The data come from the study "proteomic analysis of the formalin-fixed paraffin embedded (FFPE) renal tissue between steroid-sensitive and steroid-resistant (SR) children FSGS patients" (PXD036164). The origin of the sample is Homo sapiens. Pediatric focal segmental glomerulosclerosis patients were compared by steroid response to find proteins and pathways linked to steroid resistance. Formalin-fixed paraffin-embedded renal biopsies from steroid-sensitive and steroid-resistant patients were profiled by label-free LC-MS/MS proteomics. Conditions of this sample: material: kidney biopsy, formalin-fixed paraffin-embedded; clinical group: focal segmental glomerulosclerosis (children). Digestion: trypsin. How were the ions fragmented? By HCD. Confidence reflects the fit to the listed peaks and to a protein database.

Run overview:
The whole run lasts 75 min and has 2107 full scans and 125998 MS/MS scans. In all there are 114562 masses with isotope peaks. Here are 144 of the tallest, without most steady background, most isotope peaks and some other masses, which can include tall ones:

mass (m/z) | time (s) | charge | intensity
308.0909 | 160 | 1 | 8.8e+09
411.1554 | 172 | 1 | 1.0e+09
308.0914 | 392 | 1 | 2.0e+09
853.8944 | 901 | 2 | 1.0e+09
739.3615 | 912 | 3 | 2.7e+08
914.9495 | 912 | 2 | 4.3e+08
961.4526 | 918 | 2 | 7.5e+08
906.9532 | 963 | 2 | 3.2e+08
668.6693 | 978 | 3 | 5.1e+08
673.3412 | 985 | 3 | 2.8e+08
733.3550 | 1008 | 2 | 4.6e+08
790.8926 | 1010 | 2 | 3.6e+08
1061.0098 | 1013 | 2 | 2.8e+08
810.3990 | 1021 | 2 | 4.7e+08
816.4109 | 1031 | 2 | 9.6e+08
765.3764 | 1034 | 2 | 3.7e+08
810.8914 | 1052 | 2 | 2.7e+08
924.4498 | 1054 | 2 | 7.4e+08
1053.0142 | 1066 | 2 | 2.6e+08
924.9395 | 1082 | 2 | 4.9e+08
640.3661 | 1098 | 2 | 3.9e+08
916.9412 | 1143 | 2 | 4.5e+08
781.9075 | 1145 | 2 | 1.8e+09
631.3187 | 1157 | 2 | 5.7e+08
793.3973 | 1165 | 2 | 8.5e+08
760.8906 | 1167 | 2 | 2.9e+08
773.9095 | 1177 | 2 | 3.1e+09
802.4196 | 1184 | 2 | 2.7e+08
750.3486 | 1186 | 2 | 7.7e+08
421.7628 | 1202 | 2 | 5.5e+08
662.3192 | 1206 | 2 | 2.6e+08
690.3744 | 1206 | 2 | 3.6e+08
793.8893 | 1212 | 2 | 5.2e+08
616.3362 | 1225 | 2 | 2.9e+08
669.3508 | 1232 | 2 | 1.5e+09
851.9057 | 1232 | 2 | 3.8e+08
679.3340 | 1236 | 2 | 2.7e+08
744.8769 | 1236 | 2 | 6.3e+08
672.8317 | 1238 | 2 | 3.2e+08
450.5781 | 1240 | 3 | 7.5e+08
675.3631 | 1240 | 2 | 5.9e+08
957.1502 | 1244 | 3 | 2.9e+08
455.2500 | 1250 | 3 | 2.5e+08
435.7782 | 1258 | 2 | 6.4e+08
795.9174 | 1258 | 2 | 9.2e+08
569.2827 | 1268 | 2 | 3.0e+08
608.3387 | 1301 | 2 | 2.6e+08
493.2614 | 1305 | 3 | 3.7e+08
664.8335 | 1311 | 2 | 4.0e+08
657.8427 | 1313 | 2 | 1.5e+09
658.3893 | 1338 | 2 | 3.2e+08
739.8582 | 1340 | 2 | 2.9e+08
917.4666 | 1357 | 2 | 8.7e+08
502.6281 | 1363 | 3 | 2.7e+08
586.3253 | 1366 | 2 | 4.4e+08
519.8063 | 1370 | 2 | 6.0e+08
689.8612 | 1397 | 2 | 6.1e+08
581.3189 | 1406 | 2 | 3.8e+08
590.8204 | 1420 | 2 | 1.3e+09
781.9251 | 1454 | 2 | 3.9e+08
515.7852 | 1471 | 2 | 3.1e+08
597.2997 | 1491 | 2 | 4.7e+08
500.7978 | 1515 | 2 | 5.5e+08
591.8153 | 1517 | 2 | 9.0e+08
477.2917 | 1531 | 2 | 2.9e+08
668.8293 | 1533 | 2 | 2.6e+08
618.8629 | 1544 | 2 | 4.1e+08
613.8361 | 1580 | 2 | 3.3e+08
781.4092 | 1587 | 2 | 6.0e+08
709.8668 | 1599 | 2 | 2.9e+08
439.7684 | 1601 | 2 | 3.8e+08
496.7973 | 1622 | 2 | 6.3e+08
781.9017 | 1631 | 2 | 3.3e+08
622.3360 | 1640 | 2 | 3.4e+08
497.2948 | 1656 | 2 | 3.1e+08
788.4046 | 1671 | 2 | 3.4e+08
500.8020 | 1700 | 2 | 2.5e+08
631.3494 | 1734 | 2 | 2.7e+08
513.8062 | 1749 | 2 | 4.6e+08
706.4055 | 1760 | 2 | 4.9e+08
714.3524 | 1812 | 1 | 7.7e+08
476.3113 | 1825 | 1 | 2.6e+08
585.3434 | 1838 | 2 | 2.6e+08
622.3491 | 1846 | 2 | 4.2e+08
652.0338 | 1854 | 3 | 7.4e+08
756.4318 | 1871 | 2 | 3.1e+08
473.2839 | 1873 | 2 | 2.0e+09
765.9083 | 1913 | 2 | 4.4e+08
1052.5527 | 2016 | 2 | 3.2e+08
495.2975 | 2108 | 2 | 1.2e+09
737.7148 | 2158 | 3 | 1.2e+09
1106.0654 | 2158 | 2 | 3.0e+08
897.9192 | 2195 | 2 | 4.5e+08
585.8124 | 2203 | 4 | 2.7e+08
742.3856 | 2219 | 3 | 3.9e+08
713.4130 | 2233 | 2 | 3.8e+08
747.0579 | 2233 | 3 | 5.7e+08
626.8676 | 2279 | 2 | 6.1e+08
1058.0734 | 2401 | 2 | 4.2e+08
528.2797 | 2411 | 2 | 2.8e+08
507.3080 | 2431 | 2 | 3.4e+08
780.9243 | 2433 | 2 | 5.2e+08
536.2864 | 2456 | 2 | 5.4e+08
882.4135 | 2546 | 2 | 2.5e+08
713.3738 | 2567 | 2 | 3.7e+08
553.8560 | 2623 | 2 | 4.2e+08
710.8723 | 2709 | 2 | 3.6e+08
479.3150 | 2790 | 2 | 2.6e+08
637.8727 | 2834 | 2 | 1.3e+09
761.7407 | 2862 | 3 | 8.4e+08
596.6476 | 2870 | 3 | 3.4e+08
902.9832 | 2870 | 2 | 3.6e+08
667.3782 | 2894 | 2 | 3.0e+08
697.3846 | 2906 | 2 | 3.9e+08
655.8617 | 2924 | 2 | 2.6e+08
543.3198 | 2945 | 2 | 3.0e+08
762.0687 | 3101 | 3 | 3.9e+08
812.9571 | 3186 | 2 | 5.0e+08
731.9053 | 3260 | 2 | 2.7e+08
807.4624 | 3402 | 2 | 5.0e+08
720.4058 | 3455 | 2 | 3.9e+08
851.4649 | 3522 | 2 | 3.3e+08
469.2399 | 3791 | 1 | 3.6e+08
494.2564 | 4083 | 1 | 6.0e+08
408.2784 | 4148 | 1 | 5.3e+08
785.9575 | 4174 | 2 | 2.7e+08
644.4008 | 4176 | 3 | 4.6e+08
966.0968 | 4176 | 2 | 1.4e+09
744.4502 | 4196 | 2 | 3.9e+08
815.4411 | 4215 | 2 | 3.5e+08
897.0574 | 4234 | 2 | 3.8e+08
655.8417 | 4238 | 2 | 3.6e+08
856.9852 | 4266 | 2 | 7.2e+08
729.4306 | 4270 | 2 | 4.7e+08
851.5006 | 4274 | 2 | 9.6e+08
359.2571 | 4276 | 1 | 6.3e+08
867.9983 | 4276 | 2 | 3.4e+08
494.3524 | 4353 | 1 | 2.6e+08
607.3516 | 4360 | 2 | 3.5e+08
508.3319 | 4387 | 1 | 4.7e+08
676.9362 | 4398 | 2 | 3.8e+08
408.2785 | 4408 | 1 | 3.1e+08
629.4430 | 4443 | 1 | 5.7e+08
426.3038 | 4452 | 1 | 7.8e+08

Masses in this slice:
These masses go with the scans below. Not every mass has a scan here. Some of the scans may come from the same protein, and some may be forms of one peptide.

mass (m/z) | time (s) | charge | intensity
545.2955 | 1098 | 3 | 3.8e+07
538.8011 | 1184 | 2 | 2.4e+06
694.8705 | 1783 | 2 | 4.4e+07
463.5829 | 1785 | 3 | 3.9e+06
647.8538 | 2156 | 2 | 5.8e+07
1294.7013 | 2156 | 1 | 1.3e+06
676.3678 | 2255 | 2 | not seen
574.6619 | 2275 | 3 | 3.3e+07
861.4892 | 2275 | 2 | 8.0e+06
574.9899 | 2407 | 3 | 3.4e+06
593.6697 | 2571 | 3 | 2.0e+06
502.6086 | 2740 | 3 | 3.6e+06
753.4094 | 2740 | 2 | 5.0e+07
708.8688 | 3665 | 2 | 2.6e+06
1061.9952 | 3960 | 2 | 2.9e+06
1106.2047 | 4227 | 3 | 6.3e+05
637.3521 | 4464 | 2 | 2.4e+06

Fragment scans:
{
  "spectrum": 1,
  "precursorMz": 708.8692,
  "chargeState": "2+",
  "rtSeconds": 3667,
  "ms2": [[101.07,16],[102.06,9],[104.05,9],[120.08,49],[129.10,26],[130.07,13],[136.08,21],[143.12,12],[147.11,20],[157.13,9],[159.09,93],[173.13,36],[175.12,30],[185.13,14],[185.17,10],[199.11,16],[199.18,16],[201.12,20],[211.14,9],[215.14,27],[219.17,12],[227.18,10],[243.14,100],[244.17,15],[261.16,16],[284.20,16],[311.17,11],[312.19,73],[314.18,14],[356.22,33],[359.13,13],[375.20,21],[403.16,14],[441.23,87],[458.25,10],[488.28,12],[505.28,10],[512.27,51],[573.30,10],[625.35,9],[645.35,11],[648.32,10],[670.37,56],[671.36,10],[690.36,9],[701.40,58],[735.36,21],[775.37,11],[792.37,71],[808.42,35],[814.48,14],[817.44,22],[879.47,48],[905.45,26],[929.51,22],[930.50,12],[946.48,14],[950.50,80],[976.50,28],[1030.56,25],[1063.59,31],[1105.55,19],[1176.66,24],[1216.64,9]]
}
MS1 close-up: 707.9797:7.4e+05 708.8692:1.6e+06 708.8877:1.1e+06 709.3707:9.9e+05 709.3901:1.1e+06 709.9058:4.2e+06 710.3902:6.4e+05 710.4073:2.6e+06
Putative peptide: (+27.99)-AVLEALGSC(+57.02)LNNK (probable)
From: Serine hydroxymethyltransferase, cytosolic (SHMT1, P34896)
Matched peaks: 441.23 = b4+, 312.19 = b3+, 792.37 = y7+, 512.27 = b5+, 976.50 = y9+, 905.45 = y8+, 129.10 = y1-H2O+, 375.20 = y3+, 735.36 = y6+, 147.11 = y1+, 1105.55 = y10+, 284.20 = a3+, 261.16 = y2+, 199.11 = b2+, 648.32 = y5+, 102.06 = immonium E, 625.35 = b6+

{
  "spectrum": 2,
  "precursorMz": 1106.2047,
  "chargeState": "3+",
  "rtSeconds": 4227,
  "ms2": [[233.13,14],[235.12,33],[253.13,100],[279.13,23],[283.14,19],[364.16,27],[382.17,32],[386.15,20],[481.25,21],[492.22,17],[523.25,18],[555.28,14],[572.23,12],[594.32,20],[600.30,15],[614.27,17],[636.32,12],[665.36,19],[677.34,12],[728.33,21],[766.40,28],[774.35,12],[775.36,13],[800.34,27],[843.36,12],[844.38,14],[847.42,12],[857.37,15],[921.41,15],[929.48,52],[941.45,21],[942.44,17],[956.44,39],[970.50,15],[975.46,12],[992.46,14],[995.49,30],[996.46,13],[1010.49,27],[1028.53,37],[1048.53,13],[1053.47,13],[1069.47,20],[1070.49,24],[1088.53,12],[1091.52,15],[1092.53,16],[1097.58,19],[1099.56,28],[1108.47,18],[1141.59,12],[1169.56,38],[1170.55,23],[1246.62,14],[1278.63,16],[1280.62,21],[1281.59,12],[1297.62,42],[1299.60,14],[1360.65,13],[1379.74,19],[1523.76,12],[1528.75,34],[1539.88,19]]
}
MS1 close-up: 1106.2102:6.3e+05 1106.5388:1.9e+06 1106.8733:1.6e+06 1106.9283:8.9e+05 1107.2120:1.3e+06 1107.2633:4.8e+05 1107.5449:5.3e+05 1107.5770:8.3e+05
Putative peptide: LDPQC(+57.02)WGVNVQPYSGSPANFAVYTALVEPH (confident)
From: Serine hydroxymethyltransferase, cytosolic (SHMT1, P34896)
Matched peaks: 253.13 = y2+, 929.48 = y8+, 1297.62 = b11+, 956.44 = b8+, 1169.56 = b10+, 1028.53 = y9+, 1528.75 = y14+, 235.12 = y2-H2O+, 382.17 = y3+, 766.40 = y7+, 1099.56 = y10+, 800.34 = b6+, 364.16 = y3-H2O+, 1010.49 = y19++, 1070.49 = b9+, 481.25 = y4+, 594.32 = y5+, 386.15 = int. PQC(+57.02), 665.36 = y6+, 283.14 = int. PAN, 492.22 = int. PYSGS, 614.27 = b5+, 857.37 = b7+, 572.23 = int. PQC(+57.02)W

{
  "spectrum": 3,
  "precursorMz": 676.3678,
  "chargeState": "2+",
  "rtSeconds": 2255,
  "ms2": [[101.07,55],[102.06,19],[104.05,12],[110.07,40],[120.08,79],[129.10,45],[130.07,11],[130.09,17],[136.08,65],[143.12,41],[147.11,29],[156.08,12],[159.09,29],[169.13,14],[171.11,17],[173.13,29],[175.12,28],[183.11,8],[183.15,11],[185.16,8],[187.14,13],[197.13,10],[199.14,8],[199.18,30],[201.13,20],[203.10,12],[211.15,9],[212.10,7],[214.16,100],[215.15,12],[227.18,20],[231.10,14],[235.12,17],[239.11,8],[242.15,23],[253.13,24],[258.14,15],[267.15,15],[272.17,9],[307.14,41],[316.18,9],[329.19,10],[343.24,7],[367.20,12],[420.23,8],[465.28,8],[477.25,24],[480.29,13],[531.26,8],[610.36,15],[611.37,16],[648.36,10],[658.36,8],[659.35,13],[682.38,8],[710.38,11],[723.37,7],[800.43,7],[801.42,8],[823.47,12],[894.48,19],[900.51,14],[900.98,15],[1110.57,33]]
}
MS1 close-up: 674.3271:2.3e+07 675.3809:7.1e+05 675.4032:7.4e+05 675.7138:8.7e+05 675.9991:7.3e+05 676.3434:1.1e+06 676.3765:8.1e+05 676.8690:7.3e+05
Putative peptide: (+57.02)-ALSEALTELGYK (likely)
From: Serine hydroxymethyltransferase, cytosolic (SHMT1, P34896), if the peptide is right
Matched peaks: 214.16 = a2+, 136.08 = immonium Y, 101.07 = a1+, 129.10 = y1-H2O+, 1110.57 = y10+, 147.11 = y1+, 242.15 = b2+, 102.06 = immonium E, 894.48 = y8+, 130.09 = y1-NH3+, 480.29 = y4+, 823.47 = y7+, 367.20 = y3+, 710.38 = y6+, 329.19 = b3+

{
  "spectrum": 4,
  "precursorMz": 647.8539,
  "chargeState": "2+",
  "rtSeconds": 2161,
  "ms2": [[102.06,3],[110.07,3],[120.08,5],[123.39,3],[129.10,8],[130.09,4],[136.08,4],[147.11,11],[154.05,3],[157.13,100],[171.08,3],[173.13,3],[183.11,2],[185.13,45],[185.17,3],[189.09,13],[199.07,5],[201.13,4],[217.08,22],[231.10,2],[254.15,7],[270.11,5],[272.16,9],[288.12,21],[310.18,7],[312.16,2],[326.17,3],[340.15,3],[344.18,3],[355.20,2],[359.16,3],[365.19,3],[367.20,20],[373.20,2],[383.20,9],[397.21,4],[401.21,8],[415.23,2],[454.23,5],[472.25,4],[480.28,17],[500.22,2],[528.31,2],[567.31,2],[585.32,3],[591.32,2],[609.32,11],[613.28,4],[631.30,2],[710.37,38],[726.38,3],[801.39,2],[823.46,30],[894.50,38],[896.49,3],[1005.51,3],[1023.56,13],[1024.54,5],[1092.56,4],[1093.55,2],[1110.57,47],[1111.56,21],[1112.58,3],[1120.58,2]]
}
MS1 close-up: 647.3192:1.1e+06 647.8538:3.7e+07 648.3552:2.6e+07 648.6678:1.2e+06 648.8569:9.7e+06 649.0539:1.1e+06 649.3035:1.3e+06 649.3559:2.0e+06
Putative peptide: ALSEALTELGYK (confident)
From: Serine hydroxymethyltransferase, cytosolic (SHMT1, P34896)
Matched peaks: 157.13 = a2+, 1110.57 = y10+, 185.13 = b2+, 710.37 = y6+, 894.50 = y8+, 823.46 = y7+, 217.08 = int. SE, 288.12 = int. SEA, 367.20 = y3+, 480.28 = y4+, 189.09 = int. SE-CO, 609.32 = y5+, 147.11 = y1+, 272.16 = b3+, 383.20 = b4-H2O+, 129.10 = y1-H2O+, 401.21 = b4+, 310.18 = y2+, 254.15 = b3-H2O+, 199.07 = int. SE-H2O, 270.11 = int. SEA-H2O, 454.23 = b5-H2O+, 136.08 = immonium Y, 201.13 = int. LS, 472.25 = b5+, 130.09 = y1-NH3+, 1092.56 = y10-H2O+, 102.06 = immonium E, 173.13 = int. LS-CO, 585.32 = b6+, 591.32 = y5-H2O+, 1093.55 = y10-NH3+, 567.31 = b6-H2O+, 231.10 = int. TE, 183.11 = int. LS-H2O

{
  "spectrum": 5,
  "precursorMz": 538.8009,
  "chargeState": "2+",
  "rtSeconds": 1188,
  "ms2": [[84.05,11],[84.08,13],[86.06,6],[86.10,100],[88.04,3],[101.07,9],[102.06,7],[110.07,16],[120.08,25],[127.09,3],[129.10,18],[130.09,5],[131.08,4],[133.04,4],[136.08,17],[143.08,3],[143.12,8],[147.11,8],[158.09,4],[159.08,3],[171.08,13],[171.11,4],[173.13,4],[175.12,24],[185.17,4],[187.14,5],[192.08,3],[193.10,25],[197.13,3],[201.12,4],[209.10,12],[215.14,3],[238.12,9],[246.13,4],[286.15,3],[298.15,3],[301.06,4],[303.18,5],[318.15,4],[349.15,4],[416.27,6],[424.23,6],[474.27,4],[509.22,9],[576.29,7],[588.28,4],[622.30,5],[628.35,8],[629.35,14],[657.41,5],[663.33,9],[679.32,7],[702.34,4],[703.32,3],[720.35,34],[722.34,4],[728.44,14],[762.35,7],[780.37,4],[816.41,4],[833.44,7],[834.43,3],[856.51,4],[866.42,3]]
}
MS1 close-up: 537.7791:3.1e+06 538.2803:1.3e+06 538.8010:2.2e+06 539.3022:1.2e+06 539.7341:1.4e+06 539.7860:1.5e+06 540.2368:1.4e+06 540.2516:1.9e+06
Putative peptide: (+57.02)-YQAAVQALR (possible)
From: Serine hydroxymethyltransferase, cytosolic (SHMT1, P34896), if the peptide is right
Matched peaks: 86.10 = immonium L/I, 193.10 = a1+, 175.12 = y1+, 136.08 = immonium Y, 728.44 = y7+, 84.05 = immonium Q-NH3, 101.07 = immonium Q, 657.41 = y6+, 349.15 = b2+, 856.51 = y8+, 158.09 = y1-NH3+

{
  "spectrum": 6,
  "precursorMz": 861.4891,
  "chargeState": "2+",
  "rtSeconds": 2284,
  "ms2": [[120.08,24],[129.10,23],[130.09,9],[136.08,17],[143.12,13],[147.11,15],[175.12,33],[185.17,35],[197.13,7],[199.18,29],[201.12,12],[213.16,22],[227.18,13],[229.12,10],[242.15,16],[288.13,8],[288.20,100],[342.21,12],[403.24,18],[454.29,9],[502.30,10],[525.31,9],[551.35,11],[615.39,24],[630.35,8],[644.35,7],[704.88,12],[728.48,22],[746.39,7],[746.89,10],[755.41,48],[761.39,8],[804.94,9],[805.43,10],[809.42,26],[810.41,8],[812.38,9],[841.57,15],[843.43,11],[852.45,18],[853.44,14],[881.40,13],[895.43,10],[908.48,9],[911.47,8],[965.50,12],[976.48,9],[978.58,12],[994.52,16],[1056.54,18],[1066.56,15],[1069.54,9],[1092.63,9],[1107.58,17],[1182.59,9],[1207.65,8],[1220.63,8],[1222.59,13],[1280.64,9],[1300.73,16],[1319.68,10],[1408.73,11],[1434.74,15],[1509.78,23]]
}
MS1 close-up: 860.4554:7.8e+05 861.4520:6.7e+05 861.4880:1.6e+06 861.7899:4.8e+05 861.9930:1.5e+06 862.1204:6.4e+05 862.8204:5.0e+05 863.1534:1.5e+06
Putative peptide: IVTGGSDNHLILVDLR (confident)
From: Serine hydroxymethyltransferase, cytosolic (SHMT1, P34896)
Matched peaks: 288.20 = y2+, 755.41 = y14++, 185.17 = a2+, 175.12 = y1+, 199.18 = int. LI-CO, 615.39 = y5+, 1509.78 = y14+, 213.16 = b2+, 403.24 = y3+, 1107.58 = b11+, 1434.74 = b14+, 841.57 = y7+, 881.40 = b9+, 227.18 = int. LI, 704.88 = y13++, 201.12 = int. VT, 1408.73 = y13+, 502.30 = y4+, 746.89 = y14-NH3++, 229.12 = int. DL, 804.94 = y15++, 976.48 = b10-H2O+, 746.39 = y14-H2O++

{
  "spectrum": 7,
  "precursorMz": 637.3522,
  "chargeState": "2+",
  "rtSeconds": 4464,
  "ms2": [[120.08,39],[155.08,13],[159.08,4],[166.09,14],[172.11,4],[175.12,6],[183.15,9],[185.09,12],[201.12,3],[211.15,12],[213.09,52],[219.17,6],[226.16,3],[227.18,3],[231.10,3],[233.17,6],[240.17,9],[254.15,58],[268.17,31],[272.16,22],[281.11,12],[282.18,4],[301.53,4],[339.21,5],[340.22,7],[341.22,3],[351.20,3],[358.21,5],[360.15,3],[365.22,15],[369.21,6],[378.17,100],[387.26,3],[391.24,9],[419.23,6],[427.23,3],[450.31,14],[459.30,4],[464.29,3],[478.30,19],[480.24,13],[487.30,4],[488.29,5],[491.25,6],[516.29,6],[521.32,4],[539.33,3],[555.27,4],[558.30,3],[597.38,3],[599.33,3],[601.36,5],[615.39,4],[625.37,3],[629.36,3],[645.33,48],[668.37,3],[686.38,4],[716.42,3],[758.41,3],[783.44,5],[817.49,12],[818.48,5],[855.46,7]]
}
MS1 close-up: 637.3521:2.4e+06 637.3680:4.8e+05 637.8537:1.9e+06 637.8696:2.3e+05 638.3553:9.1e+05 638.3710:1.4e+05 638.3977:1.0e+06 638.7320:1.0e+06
Putative peptide: ASLFPLPGLPDF (confident)
From: Serine hydroxymethyltransferase, cytosolic (SHMT1, P34896)
Matched peaks: 378.17 = y3+, 254.15 = b3-H2O+, 213.09 = int. PD, 645.33 = y6+, 120.08 = immonium F, 268.17 = int. LPG, 272.16 = b3+, 478.30 = int. PLPGL, 365.22 = int. PLPG, 166.09 = y1+, 155.08 = int. PG, 185.09 = int. PD-CO, 281.11 = y2+, 211.15 = int. PL, 183.15 = int. PL-CO, 855.46 = y8+, 516.29 = b5+, 419.23 = b4+, 491.25 = y4+, 488.29 = a5+, 358.21 = int. LFP, 783.44 = b8+, 159.08 = b2+, 201.12 = int. SL, 360.15 = y3-H2O+, 758.41 = y7+, 629.36 = b6+

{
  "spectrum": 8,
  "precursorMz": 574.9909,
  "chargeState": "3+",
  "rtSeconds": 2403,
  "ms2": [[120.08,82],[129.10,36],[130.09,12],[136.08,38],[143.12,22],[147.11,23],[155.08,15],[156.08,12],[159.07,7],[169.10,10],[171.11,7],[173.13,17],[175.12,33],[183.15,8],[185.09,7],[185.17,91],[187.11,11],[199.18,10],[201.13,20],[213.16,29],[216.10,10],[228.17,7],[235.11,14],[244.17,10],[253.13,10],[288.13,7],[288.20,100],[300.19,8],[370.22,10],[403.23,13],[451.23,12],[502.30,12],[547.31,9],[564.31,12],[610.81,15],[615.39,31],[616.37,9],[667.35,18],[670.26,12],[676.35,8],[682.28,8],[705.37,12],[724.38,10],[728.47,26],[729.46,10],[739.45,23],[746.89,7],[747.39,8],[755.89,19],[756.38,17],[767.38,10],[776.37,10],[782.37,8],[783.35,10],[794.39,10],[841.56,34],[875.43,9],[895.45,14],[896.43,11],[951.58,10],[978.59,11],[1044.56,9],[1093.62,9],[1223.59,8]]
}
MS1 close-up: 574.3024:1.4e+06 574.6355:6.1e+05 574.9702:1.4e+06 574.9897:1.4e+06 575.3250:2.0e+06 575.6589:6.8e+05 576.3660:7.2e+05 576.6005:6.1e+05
Compared with scan 6, the neutral mass is about 0.99 Da heavier. Recurring here: scan 6's b2+, y1+, y2+, y3+, y4+, y5+ and y7+. Moved by the same mass, divided by the ion's charge: that scan's y13++ to 705.37, y14++ to 755.89.
Putative peptide: IVTGGSDN(+0.98)HLILVDLR (probable)
From: Serine hydroxymethyltransferase, cytosolic (SHMT1, P34896)
Matched peaks: 288.20 = y2+, 185.17 = a2+, 841.56 = y7+, 175.12 = y1+, 615.39 = y5+, 213.16 = b2+, 728.47 = y6+, 755.89 = y14++, 403.23 = y3+, 502.30 = y4+, 705.37 = y13++, 978.59 = y8+, 216.10 = int. TGG, 1093.62 = y9+, 747.39 = y14-NH3++, 746.89 = y14-H2O++

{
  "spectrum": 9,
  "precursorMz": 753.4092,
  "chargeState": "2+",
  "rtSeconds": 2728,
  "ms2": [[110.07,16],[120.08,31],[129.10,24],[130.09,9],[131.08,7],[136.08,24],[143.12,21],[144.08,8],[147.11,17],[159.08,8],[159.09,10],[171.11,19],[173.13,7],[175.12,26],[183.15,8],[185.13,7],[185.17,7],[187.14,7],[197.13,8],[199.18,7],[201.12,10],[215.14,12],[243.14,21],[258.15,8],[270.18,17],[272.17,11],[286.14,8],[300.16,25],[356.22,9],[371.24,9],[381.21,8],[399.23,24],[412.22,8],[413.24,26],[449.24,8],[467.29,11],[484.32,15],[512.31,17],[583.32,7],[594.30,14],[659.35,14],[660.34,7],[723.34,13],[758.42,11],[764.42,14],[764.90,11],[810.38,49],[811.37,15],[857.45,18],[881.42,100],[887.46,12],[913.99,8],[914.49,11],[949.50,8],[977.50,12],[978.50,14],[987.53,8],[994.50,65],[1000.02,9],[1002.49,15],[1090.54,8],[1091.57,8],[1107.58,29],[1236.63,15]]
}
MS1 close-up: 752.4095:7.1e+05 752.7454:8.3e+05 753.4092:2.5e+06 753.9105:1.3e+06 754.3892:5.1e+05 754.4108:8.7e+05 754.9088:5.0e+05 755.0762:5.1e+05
Putative peptide: VGLELIASENFASR (confident)
From: Serine hydroxymethyltransferase, cytosolic (SHMT1, P34896)
Matched peaks: 881.42 = y8+, 994.50 = y9+, 810.38 = y7+, 120.08 = immonium F, 1107.58 = y10+, 413.24 = int. GLEL, 175.12 = y1+, 300.16 = int. GLE, 399.23 = b4+, 129.10 = a2+, 143.12 = int. GL-CO, 243.14 = int. LE, 171.11 = int. GL, 270.18 = b3+, 512.31 = b5+, 484.32 = a5+, 1236.63 = y11+, 594.30 = y5+, 723.34 = y6+, 356.22 = int. LEL, 381.21 = b4-H2O+, 185.13 = int. IA

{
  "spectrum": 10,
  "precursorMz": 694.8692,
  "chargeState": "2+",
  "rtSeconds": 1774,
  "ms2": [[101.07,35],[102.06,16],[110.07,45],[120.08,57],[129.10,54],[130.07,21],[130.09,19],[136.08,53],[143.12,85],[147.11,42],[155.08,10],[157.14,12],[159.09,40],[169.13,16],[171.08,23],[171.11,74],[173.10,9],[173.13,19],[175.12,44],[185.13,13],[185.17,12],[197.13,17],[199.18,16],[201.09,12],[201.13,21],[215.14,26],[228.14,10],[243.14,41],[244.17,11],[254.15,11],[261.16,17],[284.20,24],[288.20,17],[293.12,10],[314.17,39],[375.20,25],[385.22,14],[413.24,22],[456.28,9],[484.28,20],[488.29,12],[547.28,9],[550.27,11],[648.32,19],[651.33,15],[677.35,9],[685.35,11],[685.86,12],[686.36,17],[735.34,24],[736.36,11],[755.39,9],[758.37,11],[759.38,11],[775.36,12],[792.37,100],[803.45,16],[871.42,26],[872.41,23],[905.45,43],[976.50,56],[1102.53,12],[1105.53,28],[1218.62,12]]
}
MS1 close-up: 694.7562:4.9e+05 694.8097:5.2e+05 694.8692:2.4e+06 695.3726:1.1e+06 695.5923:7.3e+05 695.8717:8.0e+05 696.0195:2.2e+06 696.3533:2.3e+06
Compared with scan 1, this peptide measures about 28.00 Da lighter. The peaks in common include scan 1's y1+, y2+, y3+, y5+, y7+, y8+, y9+ and y10+. Shifted by that mass: that scan's b2+ to 171.11, b4+ to 413.24, b5+ to 484.28.
Putative peptide: AVLEALGSC(+57.02)LNNK (confident)
From: Serine hydroxymethyltransferase, cytosolic (SHMT1, P34896)
Matched peaks: 792.37 = y7+, 143.12 = a2+, 171.11 = b2+, 976.50 = y9+, 129.10 = y1-H2O+, 905.45 = y8+, 147.11 = y1+, 314.17 = int. LEA, 1105.53 = y10+, 375.20 = y3+, 735.34 = y6+, 413.24 = b4+, 484.28 = b5+, 130.09 = y1-NH3+, 648.32 = y5+, 686.36 = prec-NH3++, 261.16 = y2+, 102.06 = immonium E, 488.29 = y4+, 1218.62 = y11+, 685.86 = prec-H2O++, 456.28 = a5+

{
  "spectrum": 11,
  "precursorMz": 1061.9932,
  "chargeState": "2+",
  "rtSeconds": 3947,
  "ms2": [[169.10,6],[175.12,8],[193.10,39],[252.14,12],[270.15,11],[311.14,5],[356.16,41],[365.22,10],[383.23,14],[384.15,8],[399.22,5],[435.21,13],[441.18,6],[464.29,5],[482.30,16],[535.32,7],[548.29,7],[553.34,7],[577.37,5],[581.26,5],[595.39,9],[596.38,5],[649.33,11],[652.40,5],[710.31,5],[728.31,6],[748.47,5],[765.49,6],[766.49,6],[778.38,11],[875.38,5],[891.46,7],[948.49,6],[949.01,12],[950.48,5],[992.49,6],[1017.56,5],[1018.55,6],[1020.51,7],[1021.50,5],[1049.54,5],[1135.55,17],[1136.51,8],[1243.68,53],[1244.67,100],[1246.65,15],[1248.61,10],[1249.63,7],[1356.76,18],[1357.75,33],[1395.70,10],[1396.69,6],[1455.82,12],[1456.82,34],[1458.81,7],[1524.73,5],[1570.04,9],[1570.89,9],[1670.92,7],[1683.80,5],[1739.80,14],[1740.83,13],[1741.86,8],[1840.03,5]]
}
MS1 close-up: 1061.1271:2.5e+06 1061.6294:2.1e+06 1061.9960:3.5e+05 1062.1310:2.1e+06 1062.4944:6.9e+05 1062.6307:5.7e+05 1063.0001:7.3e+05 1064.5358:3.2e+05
Putative peptide: (+57.02)-YYGGTEFIDELETLC(+57.02)QK (likely)
From: Serine hydroxymethyltransferase, cytosolic (SHMT1, P34896), if the peptide is right
Matched peaks: 356.16 = a2+, 193.10 = a1+, 1135.55 = y9+, 1739.80 = y15+, 435.21 = y3+, 778.38 = y6+, 649.33 = y5+, 1395.70 = y11+, 1248.61 = y10+, 548.29 = y4+, 1020.51 = y8+, 891.46 = y7+, 441.18 = b3+, 1524.73 = y12+

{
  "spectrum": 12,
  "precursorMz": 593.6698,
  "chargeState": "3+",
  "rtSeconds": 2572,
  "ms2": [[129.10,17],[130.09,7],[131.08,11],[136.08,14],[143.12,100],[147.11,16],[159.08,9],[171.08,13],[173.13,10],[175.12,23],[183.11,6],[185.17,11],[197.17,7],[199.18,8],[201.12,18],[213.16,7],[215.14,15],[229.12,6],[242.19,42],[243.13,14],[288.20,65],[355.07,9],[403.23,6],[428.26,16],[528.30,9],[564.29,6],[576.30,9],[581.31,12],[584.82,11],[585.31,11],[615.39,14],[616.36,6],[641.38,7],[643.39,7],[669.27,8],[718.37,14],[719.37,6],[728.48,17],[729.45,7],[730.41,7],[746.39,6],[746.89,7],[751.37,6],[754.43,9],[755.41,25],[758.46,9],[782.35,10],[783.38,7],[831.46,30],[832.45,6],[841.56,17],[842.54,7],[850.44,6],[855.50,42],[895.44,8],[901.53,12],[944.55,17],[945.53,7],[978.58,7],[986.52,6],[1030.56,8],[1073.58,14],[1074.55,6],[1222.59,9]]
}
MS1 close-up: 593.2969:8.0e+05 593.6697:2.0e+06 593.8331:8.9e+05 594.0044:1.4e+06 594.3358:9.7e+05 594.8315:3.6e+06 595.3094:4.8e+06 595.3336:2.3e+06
Against scan 6, this peptide measures about 57.02 Da heavier. Recurring here: that scan's y1+, y2+, y3+, y5+, y7+ and y14++.
Putative peptide: (+57.02)-IVTGGSDNHLILVDLR (likely) / IVTGGSDNH(+57.02)LILVDLR (unlikely)
From: Serine hydroxymethyltransferase, cytosolic (SHMT1, P34896), if the peptide is right
Matched peaks, assuming the first: 143.12 = a1+, 288.20 = y2+, 242.19 = a2+, 755.41 = y14++, 175.12 = y1+, 728.48 = y6+, 841.56 = y7+, 428.26 = b4+, 615.39 = y5+, 746.89 = y14-NH3++, 783.38 = b8-H2O+, 403.23 = y3+, 746.39 = b14++

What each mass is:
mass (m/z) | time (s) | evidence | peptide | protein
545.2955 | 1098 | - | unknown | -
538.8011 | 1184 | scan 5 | (+57.02)-YQAAVQALR (uncertain) | SHMT1, if the peptide is right
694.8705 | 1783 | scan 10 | AVLEALGSC(+57.02)LNNK | SHMT1
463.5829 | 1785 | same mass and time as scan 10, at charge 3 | AVLEALGSC(+57.02)LNNK | SHMT1
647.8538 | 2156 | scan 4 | ALSEALTELGYK | SHMT1
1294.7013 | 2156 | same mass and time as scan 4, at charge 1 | ALSEALTELGYK | SHMT1
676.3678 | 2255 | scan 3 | (+57.02)-ALSEALTELGYK (uncertain) | SHMT1, if the peptide is right
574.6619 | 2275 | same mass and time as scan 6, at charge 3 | IVTGGSDNHLILVDLR | SHMT1
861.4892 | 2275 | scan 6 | IVTGGSDNHLILVDLR | SHMT1
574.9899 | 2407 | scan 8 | IVTGGSDN(+0.98)HLILVDLR | SHMT1
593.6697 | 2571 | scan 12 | (+57.02)-IVTGGSDNHLILVDLR (uncertain) | SHMT1, if the peptide is right
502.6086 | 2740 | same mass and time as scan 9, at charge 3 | VGLELIASENFASR | SHMT1
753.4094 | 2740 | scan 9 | VGLELIASENFASR | SHMT1
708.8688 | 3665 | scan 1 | (+27.99)-AVLEALGSC(+57.02)LNNK | SHMT1
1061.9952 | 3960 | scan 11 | (+57.02)-YYGGTEFIDELETLC(+57.02)QK (uncertain) | SHMT1, if the peptide is right
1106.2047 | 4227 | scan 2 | LDPQC(+57.02)WGVNVQPYSGSPANFAVYTALVEPH | SHMT1
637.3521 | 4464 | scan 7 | ASLFPLPGLPDF | SHMT1

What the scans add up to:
- Scans 1, 2, 4, 6, 7, 8, 9 and 10: 6 peptides of Serine hydroxymethyltransferase, cytosolic (SHMT1, P34896). These scans cover residues 46-72, 106-135, 337-364 and 472-483 of its 483 residues. Scans 3, 5, 11 and 12 may belong here too.